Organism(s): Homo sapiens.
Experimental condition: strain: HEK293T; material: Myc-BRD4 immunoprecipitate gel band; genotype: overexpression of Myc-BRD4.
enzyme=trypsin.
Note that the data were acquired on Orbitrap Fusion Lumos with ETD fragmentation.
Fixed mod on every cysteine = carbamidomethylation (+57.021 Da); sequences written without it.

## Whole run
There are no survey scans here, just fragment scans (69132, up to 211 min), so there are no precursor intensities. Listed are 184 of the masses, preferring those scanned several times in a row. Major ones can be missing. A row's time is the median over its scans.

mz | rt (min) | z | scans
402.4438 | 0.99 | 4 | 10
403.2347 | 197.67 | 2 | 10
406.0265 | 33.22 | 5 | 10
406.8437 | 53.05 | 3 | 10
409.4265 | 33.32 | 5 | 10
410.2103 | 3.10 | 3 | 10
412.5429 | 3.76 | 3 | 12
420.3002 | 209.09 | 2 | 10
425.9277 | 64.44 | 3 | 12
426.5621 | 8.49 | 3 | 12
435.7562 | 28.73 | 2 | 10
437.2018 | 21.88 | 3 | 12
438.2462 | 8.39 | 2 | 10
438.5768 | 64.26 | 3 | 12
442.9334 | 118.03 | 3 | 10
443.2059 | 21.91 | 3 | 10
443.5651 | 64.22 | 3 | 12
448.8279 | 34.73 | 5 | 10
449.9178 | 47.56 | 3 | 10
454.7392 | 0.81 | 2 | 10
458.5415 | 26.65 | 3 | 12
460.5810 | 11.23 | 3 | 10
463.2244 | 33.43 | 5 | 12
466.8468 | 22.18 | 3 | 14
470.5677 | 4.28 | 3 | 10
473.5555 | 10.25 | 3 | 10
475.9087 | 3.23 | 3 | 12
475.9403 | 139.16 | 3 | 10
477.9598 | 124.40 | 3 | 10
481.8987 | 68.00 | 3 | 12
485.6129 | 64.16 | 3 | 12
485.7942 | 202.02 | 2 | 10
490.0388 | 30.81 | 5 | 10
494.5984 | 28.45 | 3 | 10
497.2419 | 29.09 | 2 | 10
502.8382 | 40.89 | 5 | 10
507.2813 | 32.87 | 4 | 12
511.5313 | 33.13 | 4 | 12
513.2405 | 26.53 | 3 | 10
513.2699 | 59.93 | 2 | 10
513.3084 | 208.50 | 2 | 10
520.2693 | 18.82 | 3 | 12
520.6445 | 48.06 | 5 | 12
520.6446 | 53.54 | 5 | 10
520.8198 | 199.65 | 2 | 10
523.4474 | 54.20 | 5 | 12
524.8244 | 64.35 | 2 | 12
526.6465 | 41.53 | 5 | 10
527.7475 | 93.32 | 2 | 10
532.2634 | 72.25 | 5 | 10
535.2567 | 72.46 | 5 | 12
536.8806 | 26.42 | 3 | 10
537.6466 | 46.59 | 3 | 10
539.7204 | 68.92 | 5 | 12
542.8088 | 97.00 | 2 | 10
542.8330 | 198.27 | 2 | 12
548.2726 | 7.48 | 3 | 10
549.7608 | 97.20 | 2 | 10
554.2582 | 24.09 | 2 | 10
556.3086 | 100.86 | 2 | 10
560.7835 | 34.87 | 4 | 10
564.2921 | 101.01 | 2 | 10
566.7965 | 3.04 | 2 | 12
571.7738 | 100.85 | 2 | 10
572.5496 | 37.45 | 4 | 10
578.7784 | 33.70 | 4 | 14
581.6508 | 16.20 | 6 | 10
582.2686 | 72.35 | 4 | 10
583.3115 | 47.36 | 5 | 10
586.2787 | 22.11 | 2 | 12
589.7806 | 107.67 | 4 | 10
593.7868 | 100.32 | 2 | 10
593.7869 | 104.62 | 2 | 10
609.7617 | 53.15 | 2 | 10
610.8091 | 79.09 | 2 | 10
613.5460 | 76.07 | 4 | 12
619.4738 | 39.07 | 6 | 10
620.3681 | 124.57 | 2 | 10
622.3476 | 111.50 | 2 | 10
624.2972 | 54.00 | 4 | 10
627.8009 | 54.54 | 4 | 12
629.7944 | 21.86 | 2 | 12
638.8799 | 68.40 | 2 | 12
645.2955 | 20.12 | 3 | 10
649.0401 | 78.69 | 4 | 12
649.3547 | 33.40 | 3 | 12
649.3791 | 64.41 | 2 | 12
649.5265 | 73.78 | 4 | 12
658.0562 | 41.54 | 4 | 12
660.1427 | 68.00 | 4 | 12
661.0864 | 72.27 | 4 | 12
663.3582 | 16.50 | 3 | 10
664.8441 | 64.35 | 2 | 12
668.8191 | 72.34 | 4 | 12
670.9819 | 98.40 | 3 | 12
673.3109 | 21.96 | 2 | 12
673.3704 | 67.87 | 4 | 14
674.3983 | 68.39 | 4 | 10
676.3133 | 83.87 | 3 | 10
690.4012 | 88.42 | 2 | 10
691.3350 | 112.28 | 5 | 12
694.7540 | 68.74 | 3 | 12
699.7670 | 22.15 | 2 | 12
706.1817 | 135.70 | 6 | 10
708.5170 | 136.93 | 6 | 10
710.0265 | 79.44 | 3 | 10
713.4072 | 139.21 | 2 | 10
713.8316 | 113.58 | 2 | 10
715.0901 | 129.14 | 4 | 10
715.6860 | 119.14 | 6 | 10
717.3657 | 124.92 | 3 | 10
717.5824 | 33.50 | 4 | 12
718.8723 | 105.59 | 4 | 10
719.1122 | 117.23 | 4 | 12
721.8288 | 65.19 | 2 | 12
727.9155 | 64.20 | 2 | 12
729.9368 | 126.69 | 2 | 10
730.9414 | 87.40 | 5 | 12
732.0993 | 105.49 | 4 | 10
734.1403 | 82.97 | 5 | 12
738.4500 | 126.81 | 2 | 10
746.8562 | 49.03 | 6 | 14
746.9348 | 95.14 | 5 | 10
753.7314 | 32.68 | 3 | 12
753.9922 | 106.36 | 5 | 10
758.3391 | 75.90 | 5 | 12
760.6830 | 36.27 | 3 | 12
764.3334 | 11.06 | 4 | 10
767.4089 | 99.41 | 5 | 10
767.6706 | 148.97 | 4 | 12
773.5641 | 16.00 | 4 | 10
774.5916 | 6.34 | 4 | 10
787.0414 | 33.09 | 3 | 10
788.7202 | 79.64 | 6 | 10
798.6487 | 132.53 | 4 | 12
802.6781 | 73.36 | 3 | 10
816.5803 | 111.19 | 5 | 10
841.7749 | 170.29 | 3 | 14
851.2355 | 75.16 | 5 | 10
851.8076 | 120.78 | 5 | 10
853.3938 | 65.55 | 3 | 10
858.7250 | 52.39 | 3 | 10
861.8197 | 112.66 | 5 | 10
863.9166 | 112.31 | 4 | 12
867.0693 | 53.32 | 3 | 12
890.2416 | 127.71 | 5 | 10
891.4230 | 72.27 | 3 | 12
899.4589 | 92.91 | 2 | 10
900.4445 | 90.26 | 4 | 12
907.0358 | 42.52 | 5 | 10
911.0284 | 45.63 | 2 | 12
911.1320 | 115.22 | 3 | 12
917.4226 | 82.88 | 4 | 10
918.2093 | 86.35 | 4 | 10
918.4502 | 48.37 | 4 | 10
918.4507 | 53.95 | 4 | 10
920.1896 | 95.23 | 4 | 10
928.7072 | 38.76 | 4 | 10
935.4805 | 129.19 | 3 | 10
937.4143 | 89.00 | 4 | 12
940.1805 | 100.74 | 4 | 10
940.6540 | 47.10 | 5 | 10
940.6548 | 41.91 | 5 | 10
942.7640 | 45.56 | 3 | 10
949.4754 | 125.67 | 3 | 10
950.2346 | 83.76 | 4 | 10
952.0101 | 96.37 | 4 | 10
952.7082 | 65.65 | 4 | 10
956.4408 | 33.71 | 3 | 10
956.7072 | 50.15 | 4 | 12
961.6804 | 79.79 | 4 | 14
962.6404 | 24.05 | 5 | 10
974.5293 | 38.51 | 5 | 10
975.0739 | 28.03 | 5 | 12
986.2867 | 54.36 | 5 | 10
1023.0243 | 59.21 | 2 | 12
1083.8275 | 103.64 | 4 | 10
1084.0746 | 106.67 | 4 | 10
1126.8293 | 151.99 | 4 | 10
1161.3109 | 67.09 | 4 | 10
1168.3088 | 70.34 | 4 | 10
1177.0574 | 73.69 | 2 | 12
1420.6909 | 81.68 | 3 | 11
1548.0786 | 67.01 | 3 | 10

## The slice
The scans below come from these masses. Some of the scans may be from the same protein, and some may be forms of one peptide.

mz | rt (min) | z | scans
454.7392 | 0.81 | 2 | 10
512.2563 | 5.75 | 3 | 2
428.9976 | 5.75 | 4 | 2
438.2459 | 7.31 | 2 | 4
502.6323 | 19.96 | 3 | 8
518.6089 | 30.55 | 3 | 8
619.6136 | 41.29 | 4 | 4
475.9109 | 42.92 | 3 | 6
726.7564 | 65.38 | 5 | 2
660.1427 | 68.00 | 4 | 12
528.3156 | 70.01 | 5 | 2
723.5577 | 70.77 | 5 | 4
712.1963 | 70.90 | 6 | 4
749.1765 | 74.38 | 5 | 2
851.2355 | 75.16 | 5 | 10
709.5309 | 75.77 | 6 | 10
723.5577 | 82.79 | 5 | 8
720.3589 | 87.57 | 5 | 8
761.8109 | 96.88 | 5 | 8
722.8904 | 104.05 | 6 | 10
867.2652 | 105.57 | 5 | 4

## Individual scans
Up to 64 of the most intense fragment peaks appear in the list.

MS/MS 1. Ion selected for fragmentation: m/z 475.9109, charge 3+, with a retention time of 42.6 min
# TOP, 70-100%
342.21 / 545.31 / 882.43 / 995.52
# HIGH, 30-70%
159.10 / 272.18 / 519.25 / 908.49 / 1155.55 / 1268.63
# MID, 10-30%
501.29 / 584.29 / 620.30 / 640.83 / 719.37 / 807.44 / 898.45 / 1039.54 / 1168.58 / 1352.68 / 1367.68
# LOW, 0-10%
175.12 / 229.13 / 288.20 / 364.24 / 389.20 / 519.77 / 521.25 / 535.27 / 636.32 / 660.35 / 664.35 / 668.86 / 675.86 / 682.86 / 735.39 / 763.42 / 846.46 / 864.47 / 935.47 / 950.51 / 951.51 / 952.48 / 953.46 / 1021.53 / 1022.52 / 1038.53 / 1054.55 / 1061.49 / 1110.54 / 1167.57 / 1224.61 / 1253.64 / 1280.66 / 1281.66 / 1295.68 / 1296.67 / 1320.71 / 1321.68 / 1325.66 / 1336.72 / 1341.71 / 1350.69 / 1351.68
Peak identities: y(1) (175.12); y(2) (288.20); y(4) (535.27); y(5) (636.32); y(6) (735.39); y(7) (898.45); y(8) (1054.55); z(1) (159.10); z(2) (272.18); z(4) (519.25); z(5) (620.30); z(6) (719.37); z(7) (882.43); z(8) (1038.53); z(8) 2+ (519.77); z(9) (1167.57); z(9) 2+ (584.29); z(10) (1280.66); z(10) 2+ (640.83); c(3) (389.20); c(4) (545.31); c(6) (807.44); c(7) (908.49); c(8) (995.52); c(9) (1155.55); c(10) (1268.63); z(8)+H (1039.54); z(9)+H (1168.58); z(10)+H (1281.66)
Top hit: ELERYVTSCLR, 0.99

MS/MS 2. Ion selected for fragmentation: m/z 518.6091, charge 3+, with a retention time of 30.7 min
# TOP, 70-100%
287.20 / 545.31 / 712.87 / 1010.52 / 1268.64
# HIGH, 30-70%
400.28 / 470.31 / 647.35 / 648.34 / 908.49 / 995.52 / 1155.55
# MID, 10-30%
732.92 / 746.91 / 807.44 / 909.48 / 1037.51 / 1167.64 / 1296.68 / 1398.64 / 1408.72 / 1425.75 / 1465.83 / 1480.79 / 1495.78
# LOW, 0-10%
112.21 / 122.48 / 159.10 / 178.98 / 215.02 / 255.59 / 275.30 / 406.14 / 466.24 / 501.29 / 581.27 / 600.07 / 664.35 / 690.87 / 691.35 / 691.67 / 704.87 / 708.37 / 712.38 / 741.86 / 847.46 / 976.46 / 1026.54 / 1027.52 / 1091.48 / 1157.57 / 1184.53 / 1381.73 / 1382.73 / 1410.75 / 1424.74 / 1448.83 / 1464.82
Against scan 1, this peptide measures about 128.09 Da heavier. Recurring here: that scan's c(4), c(6), c(7), c(8), c(9) and c(10). Moved by the same mass: scan 1's z(1) to 287.20 (z(2) here), z(2) to 400.28 (z(3) here), z(4) to 647.35 (z(5) here), z(6) to 847.46 (z(7) here), z(7) to 1010.52 (z(8) here).
Peak identities: z(2) (287.20); z(3) (400.28); z(5) (647.35); z(7) (847.46); z(8) (1010.52); z(10) 2+ (648.34); c(4) (545.31); c(5) (708.37); c(6) (807.44); c(7) (908.49); c(8) (995.52); c(9) (1155.55); c(10) (1268.64); c(11) (1424.74); c(11) 2+ (712.87); z(9)+H (1167.64); z(10)+H (1296.68)
Top hit: ELERYVTSCLRK, 0.99

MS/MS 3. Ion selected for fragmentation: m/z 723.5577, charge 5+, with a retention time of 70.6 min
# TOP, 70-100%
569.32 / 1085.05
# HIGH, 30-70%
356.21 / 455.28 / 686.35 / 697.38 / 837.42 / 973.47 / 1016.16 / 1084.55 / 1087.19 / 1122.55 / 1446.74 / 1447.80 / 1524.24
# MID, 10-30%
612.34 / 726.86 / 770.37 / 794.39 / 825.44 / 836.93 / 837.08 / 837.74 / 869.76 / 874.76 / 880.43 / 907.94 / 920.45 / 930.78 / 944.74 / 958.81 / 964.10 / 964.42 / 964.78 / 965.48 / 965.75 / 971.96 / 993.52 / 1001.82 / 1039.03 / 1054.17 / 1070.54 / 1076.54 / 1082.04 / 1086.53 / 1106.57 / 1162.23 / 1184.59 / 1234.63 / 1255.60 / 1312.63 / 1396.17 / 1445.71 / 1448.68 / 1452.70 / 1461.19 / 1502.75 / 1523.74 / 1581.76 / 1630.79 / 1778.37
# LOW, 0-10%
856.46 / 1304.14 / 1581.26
Peak identities: z(3) (356.21); z(4) (455.28); z(5) (569.32); z(6) (697.38); z(7) (825.44); z(10) (1106.57); z(11) (1234.63); z(12) 2+ (686.35); z(15) 2+ (836.93); z(19) 2+ (1082.04); z(23) 3+ (874.76); z(24) 3+ (920.45); z(26) 3+ (1001.82); c(6) (612.34); c(8) (856.46); c(9) (993.52); c(13) (1452.70); c(13) 2+ (726.86); c(14) 2+ (770.37); c(16) 2+ (907.94); c(17) 2+ (971.96); c(20) 2+ (1122.55); c(21) 3+ (794.39); c(22) 3+ (837.08); c(25) 3+ (930.78); c(26) 3+ (973.47); c(27) 2+ (1523.74); c(27) 3+ (1016.16); c(28) 3+ (1054.17); c(29) 3+ (1087.19); c(31) 3+ (1162.23); c(22) 3+ isotope (837.42); c(27) 2+ isotope (1524.24)
Top hit: EAPSPLMIHSPQM(ox)SQFQSLTHQSPPQQNVQPK, 0.98

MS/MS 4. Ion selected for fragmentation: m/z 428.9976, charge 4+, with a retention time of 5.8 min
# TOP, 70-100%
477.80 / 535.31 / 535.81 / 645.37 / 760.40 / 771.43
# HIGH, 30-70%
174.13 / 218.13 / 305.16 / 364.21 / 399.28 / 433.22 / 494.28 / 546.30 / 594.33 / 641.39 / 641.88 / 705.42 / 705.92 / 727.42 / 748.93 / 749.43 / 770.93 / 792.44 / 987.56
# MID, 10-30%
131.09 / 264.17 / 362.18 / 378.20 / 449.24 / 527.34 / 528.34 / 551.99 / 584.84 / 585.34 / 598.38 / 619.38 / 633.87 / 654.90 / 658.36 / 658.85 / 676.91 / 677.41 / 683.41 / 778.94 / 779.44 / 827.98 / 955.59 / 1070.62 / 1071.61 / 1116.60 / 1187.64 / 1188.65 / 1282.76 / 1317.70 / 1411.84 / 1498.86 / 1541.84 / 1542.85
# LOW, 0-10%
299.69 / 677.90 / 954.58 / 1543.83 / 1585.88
Peak identities: y(4) (378.20); y(5) (449.24); z(1) (131.09); z(2) (218.13); z(3) (305.16); z(4) (362.18); z(5) (433.22); z(6) (546.30); z(7) (645.37); z(8) (760.40); z(10) (987.56); z(10) 2+ (494.28); z(11) (1116.60); z(12) (1187.64); z(12) 2+ (594.33); z(13) 2+ (658.36); z(15) 2+ (770.93); c(1) (174.13); c(3) (399.28); c(4) (527.34); c(4) 2+ (264.17); c(5) (598.38); c(5) 2+ (299.69); c(6) (727.42); c(6) 2+ (364.21); c(8) (954.58); c(8) 2+ (477.80); c(9) 2+ (535.31); c(10) 2+ (584.84); c(11) 2+ (641.39); c(12) 2+ (676.91); c(13) 2+ (705.42); c(14) 2+ (748.93); c(15) 2+ (792.44); z(12)+H (1188.65); c(9) 2+ isotope (535.81); c(10) 2+ isotope (585.34); c(11) 2+ isotope (641.88); c(12) 2+ isotope (677.41); c(13) 2+ isotope (705.92); c(14) 2+ isotope (749.43); z(15) 2+ isotope (771.43)
Top hit: RKPQAEKVDVIAGSSK, 0.99

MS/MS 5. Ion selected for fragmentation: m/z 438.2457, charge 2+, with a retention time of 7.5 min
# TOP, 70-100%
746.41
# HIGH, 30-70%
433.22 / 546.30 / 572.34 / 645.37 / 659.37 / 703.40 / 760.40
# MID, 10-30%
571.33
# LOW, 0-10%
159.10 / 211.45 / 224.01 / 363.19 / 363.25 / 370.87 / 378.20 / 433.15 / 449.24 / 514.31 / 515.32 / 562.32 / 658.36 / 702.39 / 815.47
Compared with scan 4, the neutral mass is about 837.48 Da lighter. Recurring here: scan 4's z(5), z(6), z(7) and z(8).
Peak identities: y(4) (378.20); y(5) (449.24); y(6) (562.32); z(5) (433.22); z(6) (546.30); z(7) (645.37); z(8) (760.40); c(5) (515.32); c(6) (572.34); c(7) (659.37); c(8) (746.41); z(4)+H (363.19); c(5)-H (514.31); c(6)-H (571.33); c(7)-H (658.36)
Top hit: VDVIAGSSK, 0.99

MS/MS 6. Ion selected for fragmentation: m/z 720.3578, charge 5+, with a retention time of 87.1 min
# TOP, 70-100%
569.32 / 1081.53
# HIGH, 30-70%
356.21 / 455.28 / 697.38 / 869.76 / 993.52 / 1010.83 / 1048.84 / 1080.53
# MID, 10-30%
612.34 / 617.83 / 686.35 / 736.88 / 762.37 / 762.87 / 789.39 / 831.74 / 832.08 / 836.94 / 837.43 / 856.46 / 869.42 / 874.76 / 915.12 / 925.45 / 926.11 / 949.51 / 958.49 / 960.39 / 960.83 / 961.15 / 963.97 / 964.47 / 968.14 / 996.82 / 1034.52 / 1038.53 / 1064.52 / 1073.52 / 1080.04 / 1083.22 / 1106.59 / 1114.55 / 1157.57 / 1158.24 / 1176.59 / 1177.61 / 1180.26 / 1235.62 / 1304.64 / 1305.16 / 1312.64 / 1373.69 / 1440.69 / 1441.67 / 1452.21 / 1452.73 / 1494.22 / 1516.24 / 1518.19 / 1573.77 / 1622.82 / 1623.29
Compared with scan 3, this peptide measures about 16.00 Da lighter. Recurring here: that scan's c(9), z(3), z(4), z(5), z(6), z(10), z(12) 2+ and z(15) 2+. Shifted by that mass, divided by the ion's charge: scan 3's c(14) 2+ to 762.37, c(17) 2+ to 963.97, c(20) 2+ to 1114.55, c(22) 3+ to 831.74, c(25) 3+ to 925.45.
Peak identities: z(3) (356.21); z(4) (455.28); z(5) (569.32); z(6) (697.38); z(10) (1106.59); z(11) 2+ (617.83); z(12) 2+ (686.35); z(13) 2+ (736.88); z(15) 2+ (836.94); z(18) 2+ (1038.53); z(23) 3+ (869.42); z(24) 3+ (915.12); z(26) 2+ (1494.22); c(6) (612.34); c(8) (856.46); c(9) (993.52); c(11) (1177.61); c(14) 2+ (762.37); c(17) 2+ (963.97); c(20) 2+ (1114.55); c(22) 3+ (831.74); c(25) 3+ (925.45); c(26) 3+ (968.14); c(27) 3+ (1010.83); c(28) 3+ (1048.84); c(14) 2+ isotope (762.87); c(22) 3+ isotope (832.08); z(15) 2+ isotope (837.43); z(23) 3+ isotope (869.76); c(17) 2+ isotope (964.47)
Top hit: EAPSPLMIHSPQMSQFQSLTHQSPPQQNVQPK, 0.99

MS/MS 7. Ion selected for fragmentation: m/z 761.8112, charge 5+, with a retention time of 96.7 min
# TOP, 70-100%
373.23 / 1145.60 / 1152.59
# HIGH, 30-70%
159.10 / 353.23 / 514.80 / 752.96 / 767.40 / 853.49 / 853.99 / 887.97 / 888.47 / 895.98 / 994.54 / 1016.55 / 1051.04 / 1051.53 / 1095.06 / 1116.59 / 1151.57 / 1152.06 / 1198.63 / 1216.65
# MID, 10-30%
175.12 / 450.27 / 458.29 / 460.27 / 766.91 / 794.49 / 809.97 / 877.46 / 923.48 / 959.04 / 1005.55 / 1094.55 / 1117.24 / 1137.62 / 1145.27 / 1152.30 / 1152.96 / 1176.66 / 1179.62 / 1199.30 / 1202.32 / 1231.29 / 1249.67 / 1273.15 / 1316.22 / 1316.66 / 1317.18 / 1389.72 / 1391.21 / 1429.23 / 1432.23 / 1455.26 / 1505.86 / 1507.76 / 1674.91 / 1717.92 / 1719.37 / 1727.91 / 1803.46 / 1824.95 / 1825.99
Peak identities: y(1) (175.12); z(1) (159.10); z(3) (373.23); z(4) (460.27); z(8) 2+ (450.27); z(9) 2+ (514.80); z(13) 2+ (766.91); z(15) 2+ (887.97); z(18) 2+ (1051.04); z(19) 2+ (1094.55); z(20) 2+ (1151.57); z(23) 3+ (877.46); c(3) (353.23); c(7) (794.49); c(13) 2+ (752.96); c(14) 2+ (809.97); c(15) 2+ (853.49); c(17) 2+ (959.04); c(18) 2+ (1016.55); c(20) 2+ (1137.62); c(24) 2+ (1389.72); c(30) 3+ (1145.27); c(32) 3+ (1216.65); z(10)+H (1176.66); z(13) 2+ isotope (767.40); c(15) 2+ isotope (853.99); z(15) 2+ isotope (888.47); z(19) 2+ isotope (1095.06); c(30) 3+ isotope (1145.60)
Top hit: VVHIIQSREPSLKNSNPDEIEIDFETLKPSTLR, 0.90

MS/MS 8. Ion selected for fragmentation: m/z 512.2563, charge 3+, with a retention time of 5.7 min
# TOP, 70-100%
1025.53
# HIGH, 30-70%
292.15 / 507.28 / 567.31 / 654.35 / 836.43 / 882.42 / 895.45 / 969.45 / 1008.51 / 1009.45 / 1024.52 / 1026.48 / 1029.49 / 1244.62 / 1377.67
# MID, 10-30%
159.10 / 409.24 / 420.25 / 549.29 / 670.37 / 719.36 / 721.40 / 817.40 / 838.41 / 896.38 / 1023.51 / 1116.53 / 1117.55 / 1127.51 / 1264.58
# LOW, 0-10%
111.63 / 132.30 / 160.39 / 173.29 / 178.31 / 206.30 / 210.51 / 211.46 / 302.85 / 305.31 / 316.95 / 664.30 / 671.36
Peak identities: y(6) (670.37); z(1) (159.10); z(3) (409.24); z(5) (567.31); z(6) (654.35); z(7) (817.40); z(9) (1029.49); z(10) (1116.53); z(11) (1244.62); c(2) (292.15); c(3) (420.25); c(4) (507.28); c(6) (719.36); c(7) (882.42); c(8) (969.45); c(10) (1127.51); c(11) (1264.58); c(12) (1377.67)
Top hit: HHKSDPYSTGHLR, 0.99

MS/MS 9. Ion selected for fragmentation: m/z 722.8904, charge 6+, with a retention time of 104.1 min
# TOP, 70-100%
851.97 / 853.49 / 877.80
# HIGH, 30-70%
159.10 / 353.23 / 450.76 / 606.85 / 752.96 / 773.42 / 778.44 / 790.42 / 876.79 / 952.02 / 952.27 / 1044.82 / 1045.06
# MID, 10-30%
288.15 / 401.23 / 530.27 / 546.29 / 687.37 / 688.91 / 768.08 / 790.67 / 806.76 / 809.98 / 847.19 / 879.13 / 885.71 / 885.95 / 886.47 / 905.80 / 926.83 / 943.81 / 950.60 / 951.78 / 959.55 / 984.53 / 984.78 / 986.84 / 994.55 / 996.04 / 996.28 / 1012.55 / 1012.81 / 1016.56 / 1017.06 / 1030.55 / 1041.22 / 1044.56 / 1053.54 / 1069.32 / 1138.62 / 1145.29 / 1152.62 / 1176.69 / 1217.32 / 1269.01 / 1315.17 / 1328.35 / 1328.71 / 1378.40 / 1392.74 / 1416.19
Relative to scan 7, this peptide measures about 527.28 Da heavier. The peaks in common include scan 7's c(3), c(13) 2+, c(14) 2+, c(15) 2+, c(18) 2+, c(30) 3+ and z(1). Moved by the same mass, divided by the ion's charge: that scan's z(9) 2+ to 778.44 (z(13) 2+ here), z(13) 2+ to 1030.55 (z(17) 2+ here).
Peak identities: y(4) (546.29); z(1) (159.10); z(2) (288.15); z(3) (401.23); z(4) (530.27); z(7) 2+ (450.76); z(10) 2+ (606.85); z(13) 2+ (778.44); z(14) 2+ (851.97); z(17) 2+ (1030.55); z(17) 3+ (687.37); z(19) 3+ (768.08); z(22) 3+ (876.79); z(23) 3+ (905.80); z(24) 3+ (943.81); c(3) (353.23); c(8) (950.60); c(10) (1176.69); c(12) 2+ (688.91); c(13) 2+ (752.96); c(14) 2+ (809.98); c(15) 2+ (853.49); c(18) 2+ (1016.56); c(23) 3+ (877.80); c(24) 3+ (926.83); c(27) 3+ (1041.22); c(30) 3+ (1145.29); c(18) 2+ isotope (1017.06)
Top hit: VVHIIQSREPSLKNSNPDEIEIDFETLKPSTLRELER, 0.90

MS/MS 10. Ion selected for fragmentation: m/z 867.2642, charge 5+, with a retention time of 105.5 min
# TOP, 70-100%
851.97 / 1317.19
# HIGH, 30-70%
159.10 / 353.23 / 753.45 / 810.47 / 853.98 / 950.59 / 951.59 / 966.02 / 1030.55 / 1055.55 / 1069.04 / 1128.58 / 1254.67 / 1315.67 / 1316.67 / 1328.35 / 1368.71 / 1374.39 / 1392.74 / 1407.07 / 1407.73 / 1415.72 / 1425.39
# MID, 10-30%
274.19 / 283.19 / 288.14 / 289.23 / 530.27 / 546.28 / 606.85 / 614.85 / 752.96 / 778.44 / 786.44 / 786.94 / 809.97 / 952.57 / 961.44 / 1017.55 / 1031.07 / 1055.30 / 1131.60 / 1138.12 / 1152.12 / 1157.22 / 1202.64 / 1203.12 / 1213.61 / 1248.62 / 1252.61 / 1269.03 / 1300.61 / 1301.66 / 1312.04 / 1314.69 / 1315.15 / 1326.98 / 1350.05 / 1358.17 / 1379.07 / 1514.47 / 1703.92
Same neutral mass as scan 9, in a different charge state. Recurring here: that scan's c(14) 2+, z(1), z(2), z(4), z(10) 2+, z(13) 2+, z(14) 2+ and z(17) 2+.
Peak identities: z(1) (159.10); z(2) (288.14); z(4) (530.27); z(10) 2+ (606.85); z(13) 2+ (778.44); z(14) 2+ (851.97); z(16) 2+ (966.02); z(17) 2+ (1030.55); z(22) 2+ (1314.69); z(23) 2+ (1358.17); z(29) 3+ (1128.58); c(3) (353.23); c(8) (950.59); c(13) 2+ (752.96); c(14) 2+ (809.97); c(14) 2+ isotope (810.47); c(8) isotope (951.59)
Top hit: VVHIIQSREPSLKNSNPDEIEIDFETLKPSTLRELER, 0.90

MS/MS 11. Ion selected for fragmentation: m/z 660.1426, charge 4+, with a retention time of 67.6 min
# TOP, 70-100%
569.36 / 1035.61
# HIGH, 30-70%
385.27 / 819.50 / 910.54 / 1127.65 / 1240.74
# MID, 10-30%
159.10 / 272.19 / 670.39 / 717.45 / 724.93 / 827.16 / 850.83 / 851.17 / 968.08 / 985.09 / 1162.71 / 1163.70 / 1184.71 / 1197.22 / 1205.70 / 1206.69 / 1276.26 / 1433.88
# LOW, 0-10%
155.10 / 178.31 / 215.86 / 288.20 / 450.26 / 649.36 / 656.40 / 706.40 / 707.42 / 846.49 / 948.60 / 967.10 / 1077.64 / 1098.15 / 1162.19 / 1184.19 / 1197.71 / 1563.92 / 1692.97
Peak identities: y(2) (288.20); z(1) (159.10); z(2) (272.19); z(3) (385.27); z(5) (569.36); z(7) (819.50); z(17) 2+ (985.09); z(22) 3+ (827.16); z(23) 3+ (850.83); c(7) (670.39); c(14) (1433.88); c(14) 2+ (717.45); c(16) 2+ (846.49); c(17) 2+ (910.54); c(19) 2+ (1035.61); c(21) 2+ (1127.65); c(22) 2+ (1184.19); c(23) 2+ (1240.74); z(6)+H (707.42); z(8)+H (948.60); z(9)+H (1077.64); z(10)+H (1206.69); z(23) 3+ isotope (851.17)
Top hit: AASVVQPQPLVVVKEEKIHSPIIR, 0.90

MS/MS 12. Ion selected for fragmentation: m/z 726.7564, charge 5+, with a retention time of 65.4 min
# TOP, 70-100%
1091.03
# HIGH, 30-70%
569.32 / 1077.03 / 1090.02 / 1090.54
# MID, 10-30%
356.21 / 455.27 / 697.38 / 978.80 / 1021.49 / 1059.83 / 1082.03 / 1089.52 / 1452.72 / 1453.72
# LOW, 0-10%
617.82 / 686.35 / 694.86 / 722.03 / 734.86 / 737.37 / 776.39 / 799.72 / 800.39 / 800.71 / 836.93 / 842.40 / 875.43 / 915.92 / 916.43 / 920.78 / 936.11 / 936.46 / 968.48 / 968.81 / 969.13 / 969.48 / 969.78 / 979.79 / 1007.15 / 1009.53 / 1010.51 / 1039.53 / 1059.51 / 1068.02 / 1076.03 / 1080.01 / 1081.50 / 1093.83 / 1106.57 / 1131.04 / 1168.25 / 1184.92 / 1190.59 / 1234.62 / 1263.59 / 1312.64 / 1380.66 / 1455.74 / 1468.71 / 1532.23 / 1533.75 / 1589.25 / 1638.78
Against scan 3, the neutral mass is about 15.99 Da heavier. The peaks in common include scan 3's z(4), z(5), z(6), z(10), z(11), z(12) 2+, z(15) 2+ and z(19) 2+. Shifted by that mass, divided by the ion's charge: scan 3's c(9) to 1009.53, c(13) to 1468.71, c(13) 2+ to 734.86, c(16) 2+ to 915.92, c(21) 3+ to 799.72.
Peak identities: z(3) (356.21); z(4) (455.27); z(5) (569.32); z(6) (697.38); z(10) (1106.57); z(11) (1234.62); z(11) 2+ (617.82); z(12) 2+ (686.35); z(15) 2+ (836.93); z(19) 2+ (1082.03); z(26) 3+ (1007.15); c(9) (1009.53); c(13) (1468.71); c(13) 2+ (734.86); c(15) 2+ (842.40); c(16) 2+ (915.92); c(19) 2+ (1080.01); c(21) 3+ (799.72); c(25) 3+ (936.11); c(26) 3+ (978.80); c(27) 3+ (1021.49); c(28) 3+ (1059.51); c(16) 2+ isotope (916.43)
Top hit: EAPSPLM(ox)IHSPQM(ox)SQFQSLTHQSPPQQNVQPK, 0.90

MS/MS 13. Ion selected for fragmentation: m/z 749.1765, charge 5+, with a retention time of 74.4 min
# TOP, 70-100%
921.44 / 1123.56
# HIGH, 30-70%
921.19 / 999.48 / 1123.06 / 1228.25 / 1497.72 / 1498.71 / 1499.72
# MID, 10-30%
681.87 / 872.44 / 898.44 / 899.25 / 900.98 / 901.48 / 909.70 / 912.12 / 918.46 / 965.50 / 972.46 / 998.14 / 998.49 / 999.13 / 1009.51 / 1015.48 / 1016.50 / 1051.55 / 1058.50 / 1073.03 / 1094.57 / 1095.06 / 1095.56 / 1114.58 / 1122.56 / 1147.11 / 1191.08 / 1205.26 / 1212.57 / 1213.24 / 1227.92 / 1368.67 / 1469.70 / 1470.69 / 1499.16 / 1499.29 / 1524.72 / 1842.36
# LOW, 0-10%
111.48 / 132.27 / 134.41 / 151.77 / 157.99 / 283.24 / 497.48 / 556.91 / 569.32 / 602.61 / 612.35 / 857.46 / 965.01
Peak identities: z(12) 2+ (681.87); z(15) 2+ (857.46); z(16) 2+ (900.98); z(17) 2+ (965.01); z(24) 3+ (912.12); z(29) 3+ (1114.58); c(9) (1009.51); c(18) 2+ (1015.48); c(20) 2+ (1122.56); c(21) 2+ (1191.08); c(24) 3+ (898.44); z(16) 2+ isotope (901.48)
Top hit: EAPSPLM(ox)IHSPQMSQFQSLTHQSPPQQNVQPKK, 0.80; EAPSPLMIHSPQM(ox)SQFQSLTHQSPPQQNVQPKK, 0.05

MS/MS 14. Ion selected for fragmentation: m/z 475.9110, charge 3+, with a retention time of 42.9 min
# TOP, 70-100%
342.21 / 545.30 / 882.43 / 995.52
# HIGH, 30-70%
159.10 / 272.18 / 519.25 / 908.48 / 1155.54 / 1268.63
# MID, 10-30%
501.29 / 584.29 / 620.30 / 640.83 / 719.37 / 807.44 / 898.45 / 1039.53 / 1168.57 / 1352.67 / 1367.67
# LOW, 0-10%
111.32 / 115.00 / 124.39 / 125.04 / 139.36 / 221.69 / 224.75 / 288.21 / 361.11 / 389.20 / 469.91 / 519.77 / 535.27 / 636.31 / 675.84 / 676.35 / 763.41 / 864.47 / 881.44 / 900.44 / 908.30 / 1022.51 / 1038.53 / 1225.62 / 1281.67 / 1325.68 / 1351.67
The same precursor as scan 1 and at about the same time. Shared peaks include that scan's z(4), z(5), z(6), z(7), z(8), z(8) 2+, z(9) 2+ and z(10) 2+.
Peak identities: y(4) (535.27); y(5) (636.31); y(7) (898.45); z(1) (159.10); z(2) (272.18); z(4) (519.25); z(5) (620.30); z(6) (719.37); z(7) (882.43); z(8) (1038.53); z(8) 2+ (519.77); z(9) 2+ (584.29); z(10) 2+ (640.83); c(3) (389.20); c(4) (545.30); c(6) (807.44); c(7) (908.48); c(8) (995.52); c(9) (1155.54); c(10) (1268.63); z(8)+H (1039.53); z(9)+H (1168.57)
Top hit: ELERYVTSCLR, 0.99

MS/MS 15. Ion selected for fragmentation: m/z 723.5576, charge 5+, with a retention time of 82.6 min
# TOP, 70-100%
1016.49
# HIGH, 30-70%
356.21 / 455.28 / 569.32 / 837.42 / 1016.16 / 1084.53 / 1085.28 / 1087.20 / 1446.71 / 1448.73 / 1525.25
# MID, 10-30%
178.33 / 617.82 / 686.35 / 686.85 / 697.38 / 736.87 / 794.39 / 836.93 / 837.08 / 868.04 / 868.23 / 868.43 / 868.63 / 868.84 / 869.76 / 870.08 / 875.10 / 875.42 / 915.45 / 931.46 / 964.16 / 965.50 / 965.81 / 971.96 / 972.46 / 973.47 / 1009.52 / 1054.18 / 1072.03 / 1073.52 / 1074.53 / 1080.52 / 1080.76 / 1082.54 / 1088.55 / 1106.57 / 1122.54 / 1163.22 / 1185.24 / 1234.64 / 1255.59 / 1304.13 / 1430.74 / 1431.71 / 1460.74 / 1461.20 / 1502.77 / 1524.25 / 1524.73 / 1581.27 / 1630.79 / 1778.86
The same precursor as scan 3, but 12 min later. A modification may sit on another residue here, which would move the fragments between the two sites. Recurring here: that scan's z(3), z(4), z(5), z(6), z(10), z(11), z(12) 2+ and z(15) 2+.
Peak identities: z(3) (356.21); z(4) (455.28); z(5) (569.32); z(6) (697.38); z(10) (1106.57); z(11) (1234.64); z(11) 2+ (617.82); z(12) 2+ (686.35); z(13) 2+ (736.87); z(15) 2+ (836.93); c(9) (1009.52); c(17) 2+ (971.96); c(19) 2+ (1072.03); c(20) 2+ (1122.54); c(21) 3+ (794.39); c(22) 3+ (837.08); c(26) 3+ (973.47); c(27) 3+ (1016.16); c(28) 3+ (1054.18); c(29) 3+ (1087.20); z(12) 2+ isotope (686.85); c(22) 3+ isotope (837.42); c(17) 2+ isotope (972.46); c(27) 3+ isotope (1016.49)
Top hit: EAPSPLM(ox)IHSPQMSQFQSLTHQSPPQQNVQPK, 0.85

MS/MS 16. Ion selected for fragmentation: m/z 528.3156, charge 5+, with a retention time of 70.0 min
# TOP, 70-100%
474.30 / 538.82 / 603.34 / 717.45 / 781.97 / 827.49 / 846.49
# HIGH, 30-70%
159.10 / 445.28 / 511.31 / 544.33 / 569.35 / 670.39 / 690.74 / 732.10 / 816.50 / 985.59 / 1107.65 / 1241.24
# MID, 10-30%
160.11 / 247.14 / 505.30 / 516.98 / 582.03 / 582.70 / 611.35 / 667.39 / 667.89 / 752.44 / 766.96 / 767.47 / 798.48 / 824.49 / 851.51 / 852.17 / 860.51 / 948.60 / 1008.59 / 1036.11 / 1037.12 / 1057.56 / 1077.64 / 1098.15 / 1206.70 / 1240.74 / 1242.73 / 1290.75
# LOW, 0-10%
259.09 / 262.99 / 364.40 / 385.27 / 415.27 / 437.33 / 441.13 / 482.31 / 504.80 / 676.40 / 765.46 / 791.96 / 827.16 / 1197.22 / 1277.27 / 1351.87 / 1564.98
Same neutral mass as scan 11, at another charge, but 2 min later. Recurring here: scan 11's c(7), c(14) 2+, c(16) 2+, c(23) 2+, z(1), z(3), z(5) and z(22) 3+.
Peak identities: z(1) (159.10); z(3) (385.27); z(5) (569.35); z(8) 2+ (474.30); z(9) 2+ (538.82); z(10) 2+ (603.34); z(11) 2+ (667.39); z(13) 3+ (511.31); z(14) 3+ (544.33); z(15) 3+ (582.03); z(19) 3+ (732.10); z(22) 3+ (827.16); c(2) (160.11); c(3) (247.14); c(5) (445.28); c(7) (670.39); c(10) (1008.59); c(11) (1107.65); c(14) 2+ (717.45); c(15) 2+ (781.97); c(16) 2+ (846.49); c(19) 3+ (690.74); c(23) 2+ (1240.74); c(23) 3+ (827.49); z(8)+H (948.60); z(10)+H (1206.70); z(11) 2+ isotope (667.89)
Top hit: AASVVQPQPLVVVKEEKIHSPIIR, 0.99

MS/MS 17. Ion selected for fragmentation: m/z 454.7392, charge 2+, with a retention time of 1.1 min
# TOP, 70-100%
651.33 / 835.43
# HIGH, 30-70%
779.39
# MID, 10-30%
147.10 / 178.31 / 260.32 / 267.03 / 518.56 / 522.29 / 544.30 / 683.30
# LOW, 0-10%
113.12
Peak identities: z(4) (544.30); z(7) (835.43); c(5) (522.29); c(6) (651.33); c(7) (779.39)
Top hit: GHPGREQK, 0.99

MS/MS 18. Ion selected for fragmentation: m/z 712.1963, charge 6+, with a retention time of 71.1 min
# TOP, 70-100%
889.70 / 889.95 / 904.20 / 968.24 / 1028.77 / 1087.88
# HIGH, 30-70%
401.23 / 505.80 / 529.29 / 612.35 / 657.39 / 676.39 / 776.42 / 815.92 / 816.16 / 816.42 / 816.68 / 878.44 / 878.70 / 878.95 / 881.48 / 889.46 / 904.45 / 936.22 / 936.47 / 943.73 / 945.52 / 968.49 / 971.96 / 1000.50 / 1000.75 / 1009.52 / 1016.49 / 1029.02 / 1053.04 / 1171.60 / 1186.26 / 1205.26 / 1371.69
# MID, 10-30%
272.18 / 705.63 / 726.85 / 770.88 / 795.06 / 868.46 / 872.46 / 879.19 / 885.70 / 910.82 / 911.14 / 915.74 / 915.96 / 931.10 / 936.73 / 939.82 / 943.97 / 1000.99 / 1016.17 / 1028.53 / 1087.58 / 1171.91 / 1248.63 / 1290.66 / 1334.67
Against scan 3, the neutral mass is about 654.38 Da heavier. Shared peaks include scan 3's c(13) 2+, c(17) 2+ and c(27) 3+.
Peak identities: z(2) (272.18); z(3) (401.23); z(4) (529.29); z(5) (657.39); z(8) 2+ (505.80); z(10) 2+ (612.35); z(11) 2+ (676.39); z(20) 3+ (776.42); z(23) 3+ (910.82); z(24) 3+ (939.82); z(28) 3+ (1087.58); c(8) (872.46); c(9) (1009.52); c(13) 2+ (726.85); c(17) 2+ (971.96); c(27) 3+ (1016.17)
Top hit: EAPSPLM(ox)IHSPQMSQFQSLTHQSPPQQNVQPKKQELR, 0.90

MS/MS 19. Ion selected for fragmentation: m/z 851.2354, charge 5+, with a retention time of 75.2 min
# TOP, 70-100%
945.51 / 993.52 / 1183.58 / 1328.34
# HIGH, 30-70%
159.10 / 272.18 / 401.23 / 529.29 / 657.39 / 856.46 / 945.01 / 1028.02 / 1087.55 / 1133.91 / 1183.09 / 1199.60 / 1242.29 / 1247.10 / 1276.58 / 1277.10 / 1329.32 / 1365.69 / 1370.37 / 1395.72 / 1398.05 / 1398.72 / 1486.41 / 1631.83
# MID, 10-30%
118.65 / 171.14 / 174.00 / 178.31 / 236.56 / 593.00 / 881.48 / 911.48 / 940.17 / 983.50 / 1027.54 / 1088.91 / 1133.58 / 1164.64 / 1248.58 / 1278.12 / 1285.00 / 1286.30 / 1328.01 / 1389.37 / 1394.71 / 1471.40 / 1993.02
Compared with scan 18, this peptide measures about 15.99 Da lighter. Shared peaks include that scan's z(2), z(3), z(4), z(5) and z(28) 3+. Shifted by that mass: scan 18's c(8) to 856.46, c(9) to 993.52.
Peak identities: z(1) (159.10); z(2) (272.18); z(3) (401.23); z(4) (529.29); z(5) (657.39); z(16) 2+ (945.01); z(25) 3+ (983.50); z(28) 3+ (1087.55); c(8) (856.46); c(9) (993.52); c(21) 2+ (1183.09); c(22) 2+ (1247.10); c(32) 3+ (1199.60); c(33) 3+ (1242.29); c(34) 3+ (1285.00); c(35) 3+ (1328.01); c(36) 3+ (1365.69); z(16) 2+ isotope (945.51); c(35) 3+ isotope (1328.34)
Top hit: EAPSPLMIHSPQMSQFQSLTHQSPPQQNVQPKKQELR, 0.90

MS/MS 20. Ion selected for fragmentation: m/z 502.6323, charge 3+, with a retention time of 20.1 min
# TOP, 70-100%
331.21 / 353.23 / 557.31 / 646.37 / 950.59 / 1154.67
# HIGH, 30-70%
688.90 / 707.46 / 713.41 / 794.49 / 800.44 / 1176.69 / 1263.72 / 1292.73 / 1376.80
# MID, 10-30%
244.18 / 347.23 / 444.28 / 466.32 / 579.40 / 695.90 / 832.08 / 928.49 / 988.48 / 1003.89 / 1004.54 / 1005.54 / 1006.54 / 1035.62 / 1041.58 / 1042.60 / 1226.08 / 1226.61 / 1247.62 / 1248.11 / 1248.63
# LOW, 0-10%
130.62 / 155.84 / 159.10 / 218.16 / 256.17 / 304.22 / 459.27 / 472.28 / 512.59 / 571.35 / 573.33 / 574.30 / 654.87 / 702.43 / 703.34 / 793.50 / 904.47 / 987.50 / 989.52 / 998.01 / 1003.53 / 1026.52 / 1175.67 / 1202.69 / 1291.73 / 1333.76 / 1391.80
Against scan 9, the neutral mass is about 2826.42 Da lighter. The peaks in common include scan 9's c(3), c(8), c(10) and c(12) 2+.
Peak identities: y(3) (347.23); y(4) (444.28); y(5) (573.33); z(2) (244.18); z(3) (331.21); z(5) (557.31); z(6) (713.41); z(7) (800.44); z(8) (928.49); z(9) (1041.58); z(10) (1154.67); z(11) (1291.73); z(11) 2+ (646.37); z(12) 2+ (695.90); c(3) (353.23); c(4) (466.32); c(5) (579.40); c(6) (707.46); c(7) (794.49); c(8) (950.59); c(10) (1176.69); c(11) (1263.72); c(12) (1376.80); c(12) 2+ (688.90); z(9)+H (1042.60); z(11)+H (1292.73); z(12)+H (1391.80); c(10)-H (1175.67)
Top hit: VVHIIQSREPSLK, 0.99

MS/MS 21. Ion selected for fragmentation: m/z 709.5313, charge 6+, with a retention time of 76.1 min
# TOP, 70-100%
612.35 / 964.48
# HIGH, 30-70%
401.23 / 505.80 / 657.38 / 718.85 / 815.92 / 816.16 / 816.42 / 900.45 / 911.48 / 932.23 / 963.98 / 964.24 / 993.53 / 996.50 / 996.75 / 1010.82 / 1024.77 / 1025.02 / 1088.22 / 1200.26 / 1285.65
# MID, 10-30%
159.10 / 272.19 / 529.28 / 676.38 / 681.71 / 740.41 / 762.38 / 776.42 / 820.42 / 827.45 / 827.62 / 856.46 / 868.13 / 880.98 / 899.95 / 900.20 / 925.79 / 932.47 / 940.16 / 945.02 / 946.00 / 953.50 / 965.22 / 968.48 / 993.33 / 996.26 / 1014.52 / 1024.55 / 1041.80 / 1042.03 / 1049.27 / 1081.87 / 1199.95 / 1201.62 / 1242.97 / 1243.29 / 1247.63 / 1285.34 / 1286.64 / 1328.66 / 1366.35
The same neutral mass as scan 19, in a different charge state. The peaks in common include that scan's c(8), c(9), z(1), z(2), z(3), z(4), z(5) and z(16) 2+.
Peak identities: z(1) (159.10); z(2) (272.19); z(3) (401.23); z(4) (529.28); z(5) (657.38); z(8) 2+ (505.80); z(10) 2+ (612.35); z(11) 2+ (676.38); z(12) 2+ (740.41); z(15) 2+ (880.98); z(16) 2+ (945.02); z(20) 3+ (776.42); z(22) 3+ (868.13); c(8) (856.46); c(9) (993.53); c(13) 2+ (718.85); c(14) 2+ (762.38); c(16) 2+ (899.95); c(17) 2+ (963.98); c(27) 3+ (1010.82); c(29) 3+ (1081.87); c(17) 2+ isotope (964.48)
Top hit: EAPSPLMIHSPQMSQFQSLTHQSPPQQNVQPKKQELR, 0.99

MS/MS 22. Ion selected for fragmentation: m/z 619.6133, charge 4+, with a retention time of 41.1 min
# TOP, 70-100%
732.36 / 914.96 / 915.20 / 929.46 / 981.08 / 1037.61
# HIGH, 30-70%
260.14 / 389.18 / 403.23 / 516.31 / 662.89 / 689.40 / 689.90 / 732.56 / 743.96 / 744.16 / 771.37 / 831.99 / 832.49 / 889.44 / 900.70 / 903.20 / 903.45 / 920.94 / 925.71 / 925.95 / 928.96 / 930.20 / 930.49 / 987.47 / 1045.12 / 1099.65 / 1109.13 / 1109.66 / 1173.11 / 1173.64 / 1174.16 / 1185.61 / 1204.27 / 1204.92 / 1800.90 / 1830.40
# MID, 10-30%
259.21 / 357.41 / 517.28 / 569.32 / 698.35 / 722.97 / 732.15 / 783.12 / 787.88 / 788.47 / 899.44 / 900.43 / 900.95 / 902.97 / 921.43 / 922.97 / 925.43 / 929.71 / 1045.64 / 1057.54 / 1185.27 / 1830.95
Peak identities: z(2) (260.14); z(3) (389.18); z(4) (517.28); z(12) 2+ (689.40); z(14) 2+ (788.47); z(18) 2+ (981.08); z(19) 2+ (1037.61); c(3) (403.23); c(4) (516.31); c(10) (1099.65); c(12) 2+ (662.89); c(15) 2+ (831.99); z(12) 2+ isotope (689.90); c(15) 2+ isotope (832.49)
Top hit: KQELRAASVVQPQPLVVVKEEK, 0.90

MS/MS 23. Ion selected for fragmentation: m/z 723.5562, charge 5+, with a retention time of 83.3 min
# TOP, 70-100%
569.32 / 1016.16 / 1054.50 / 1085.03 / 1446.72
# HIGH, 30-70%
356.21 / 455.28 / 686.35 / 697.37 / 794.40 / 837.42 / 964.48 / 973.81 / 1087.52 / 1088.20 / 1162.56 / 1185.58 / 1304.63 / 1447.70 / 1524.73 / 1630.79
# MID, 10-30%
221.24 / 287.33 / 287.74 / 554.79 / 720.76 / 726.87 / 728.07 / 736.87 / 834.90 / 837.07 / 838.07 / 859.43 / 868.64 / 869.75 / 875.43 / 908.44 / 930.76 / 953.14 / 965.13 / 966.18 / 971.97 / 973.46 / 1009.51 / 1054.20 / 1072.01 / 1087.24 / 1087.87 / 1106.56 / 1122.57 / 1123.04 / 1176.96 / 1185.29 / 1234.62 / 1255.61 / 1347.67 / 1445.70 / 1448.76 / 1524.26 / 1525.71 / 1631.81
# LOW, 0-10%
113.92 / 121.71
The same precursor as scan 15. The peaks in common include scan 15's z(3), z(4), z(5), z(6), z(10), z(11), z(12) 2+ and z(13) 2+.
Peak identities: z(3) (356.21); z(4) (455.28); z(5) (569.32); z(6) (697.37); z(10) (1106.56); z(11) (1234.62); z(12) 2+ (686.35); z(13) 2+ (736.87); c(9) (1009.51); c(17) 2+ (971.97); c(19) 2+ (1072.01); c(21) 3+ (794.40); c(22) 3+ (837.07); c(26) 3+ (973.46); c(27) 3+ (1016.16)
Top hit: EAPSPLM(ox)IHSPQMSQFQSLTHQSPPQQNVQPK, 0.85

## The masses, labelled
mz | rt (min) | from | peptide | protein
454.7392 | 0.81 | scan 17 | GHPGREQK | BRD4
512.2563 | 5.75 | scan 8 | HHKSDPYSTGHLR | BRD4
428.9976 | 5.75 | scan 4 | RKPQAEKVDVIAGSSK | BRD4
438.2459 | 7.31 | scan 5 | VDVIAGSSK | BRD4
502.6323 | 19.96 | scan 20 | VVHIIQSREPSLK | BRD4
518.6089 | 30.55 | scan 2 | ELERYVTSCLRK | BRD4
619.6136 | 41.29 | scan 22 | KQELRAASVVQPQPLVVVKEEK | BRD4
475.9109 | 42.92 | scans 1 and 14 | ELERYVTSCLR | BRD4
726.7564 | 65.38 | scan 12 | EAPSPLM(ox)IHSPQM(ox)SQFQSLTHQSPPQQNVQPK | BRD4
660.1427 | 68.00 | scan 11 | AASVVQPQPLVVVKEEKIHSPIIR | BRD4
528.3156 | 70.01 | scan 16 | AASVVQPQPLVVVKEEKIHSPIIR | BRD4
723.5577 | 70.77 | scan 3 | EAPSPLMIHSPQM(ox)SQFQSLTHQSPPQQNVQPK | BRD4
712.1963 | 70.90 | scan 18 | EAPSPLM(ox)IHSPQMSQFQSLTHQSPPQQNVQPKKQELR | BRD4
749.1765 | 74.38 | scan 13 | EAPSPLM(ox)IHSPQMSQFQSLTHQSPPQQNVQPKK (site uncertain) | BRD4
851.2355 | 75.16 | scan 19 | EAPSPLMIHSPQMSQFQSLTHQSPPQQNVQPKKQELR | BRD4
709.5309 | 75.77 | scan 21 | EAPSPLMIHSPQMSQFQSLTHQSPPQQNVQPKKQELR | BRD4
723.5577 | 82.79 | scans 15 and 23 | EAPSPLM(ox)IHSPQMSQFQSLTHQSPPQQNVQPK | BRD4
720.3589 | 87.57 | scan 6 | EAPSPLMIHSPQMSQFQSLTHQSPPQQNVQPK | BRD4
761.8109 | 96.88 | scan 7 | VVHIIQSREPSLKNSNPDEIEIDFETLKPSTLR | BRD4
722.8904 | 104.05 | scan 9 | VVHIIQSREPSLKNSNPDEIEIDFETLKPSTLRELER | BRD4
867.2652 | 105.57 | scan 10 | VVHIIQSREPSLKNSNPDEIEIDFETLKPSTLRELER | BRD4

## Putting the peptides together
- Scans 1, 2, 3, 4, 5, 6, 7, 8, 9, 10, 11, 12, 13, 14, 15, 16, 17, 18, 19, 20, 21, 22 and 23: 14 peptides of Bromodomain-containing protein 4 (BRD4, O60885). These scans cover residues 633-677, 679-694, 729-736 and 1048-1121 of its 1362 residues.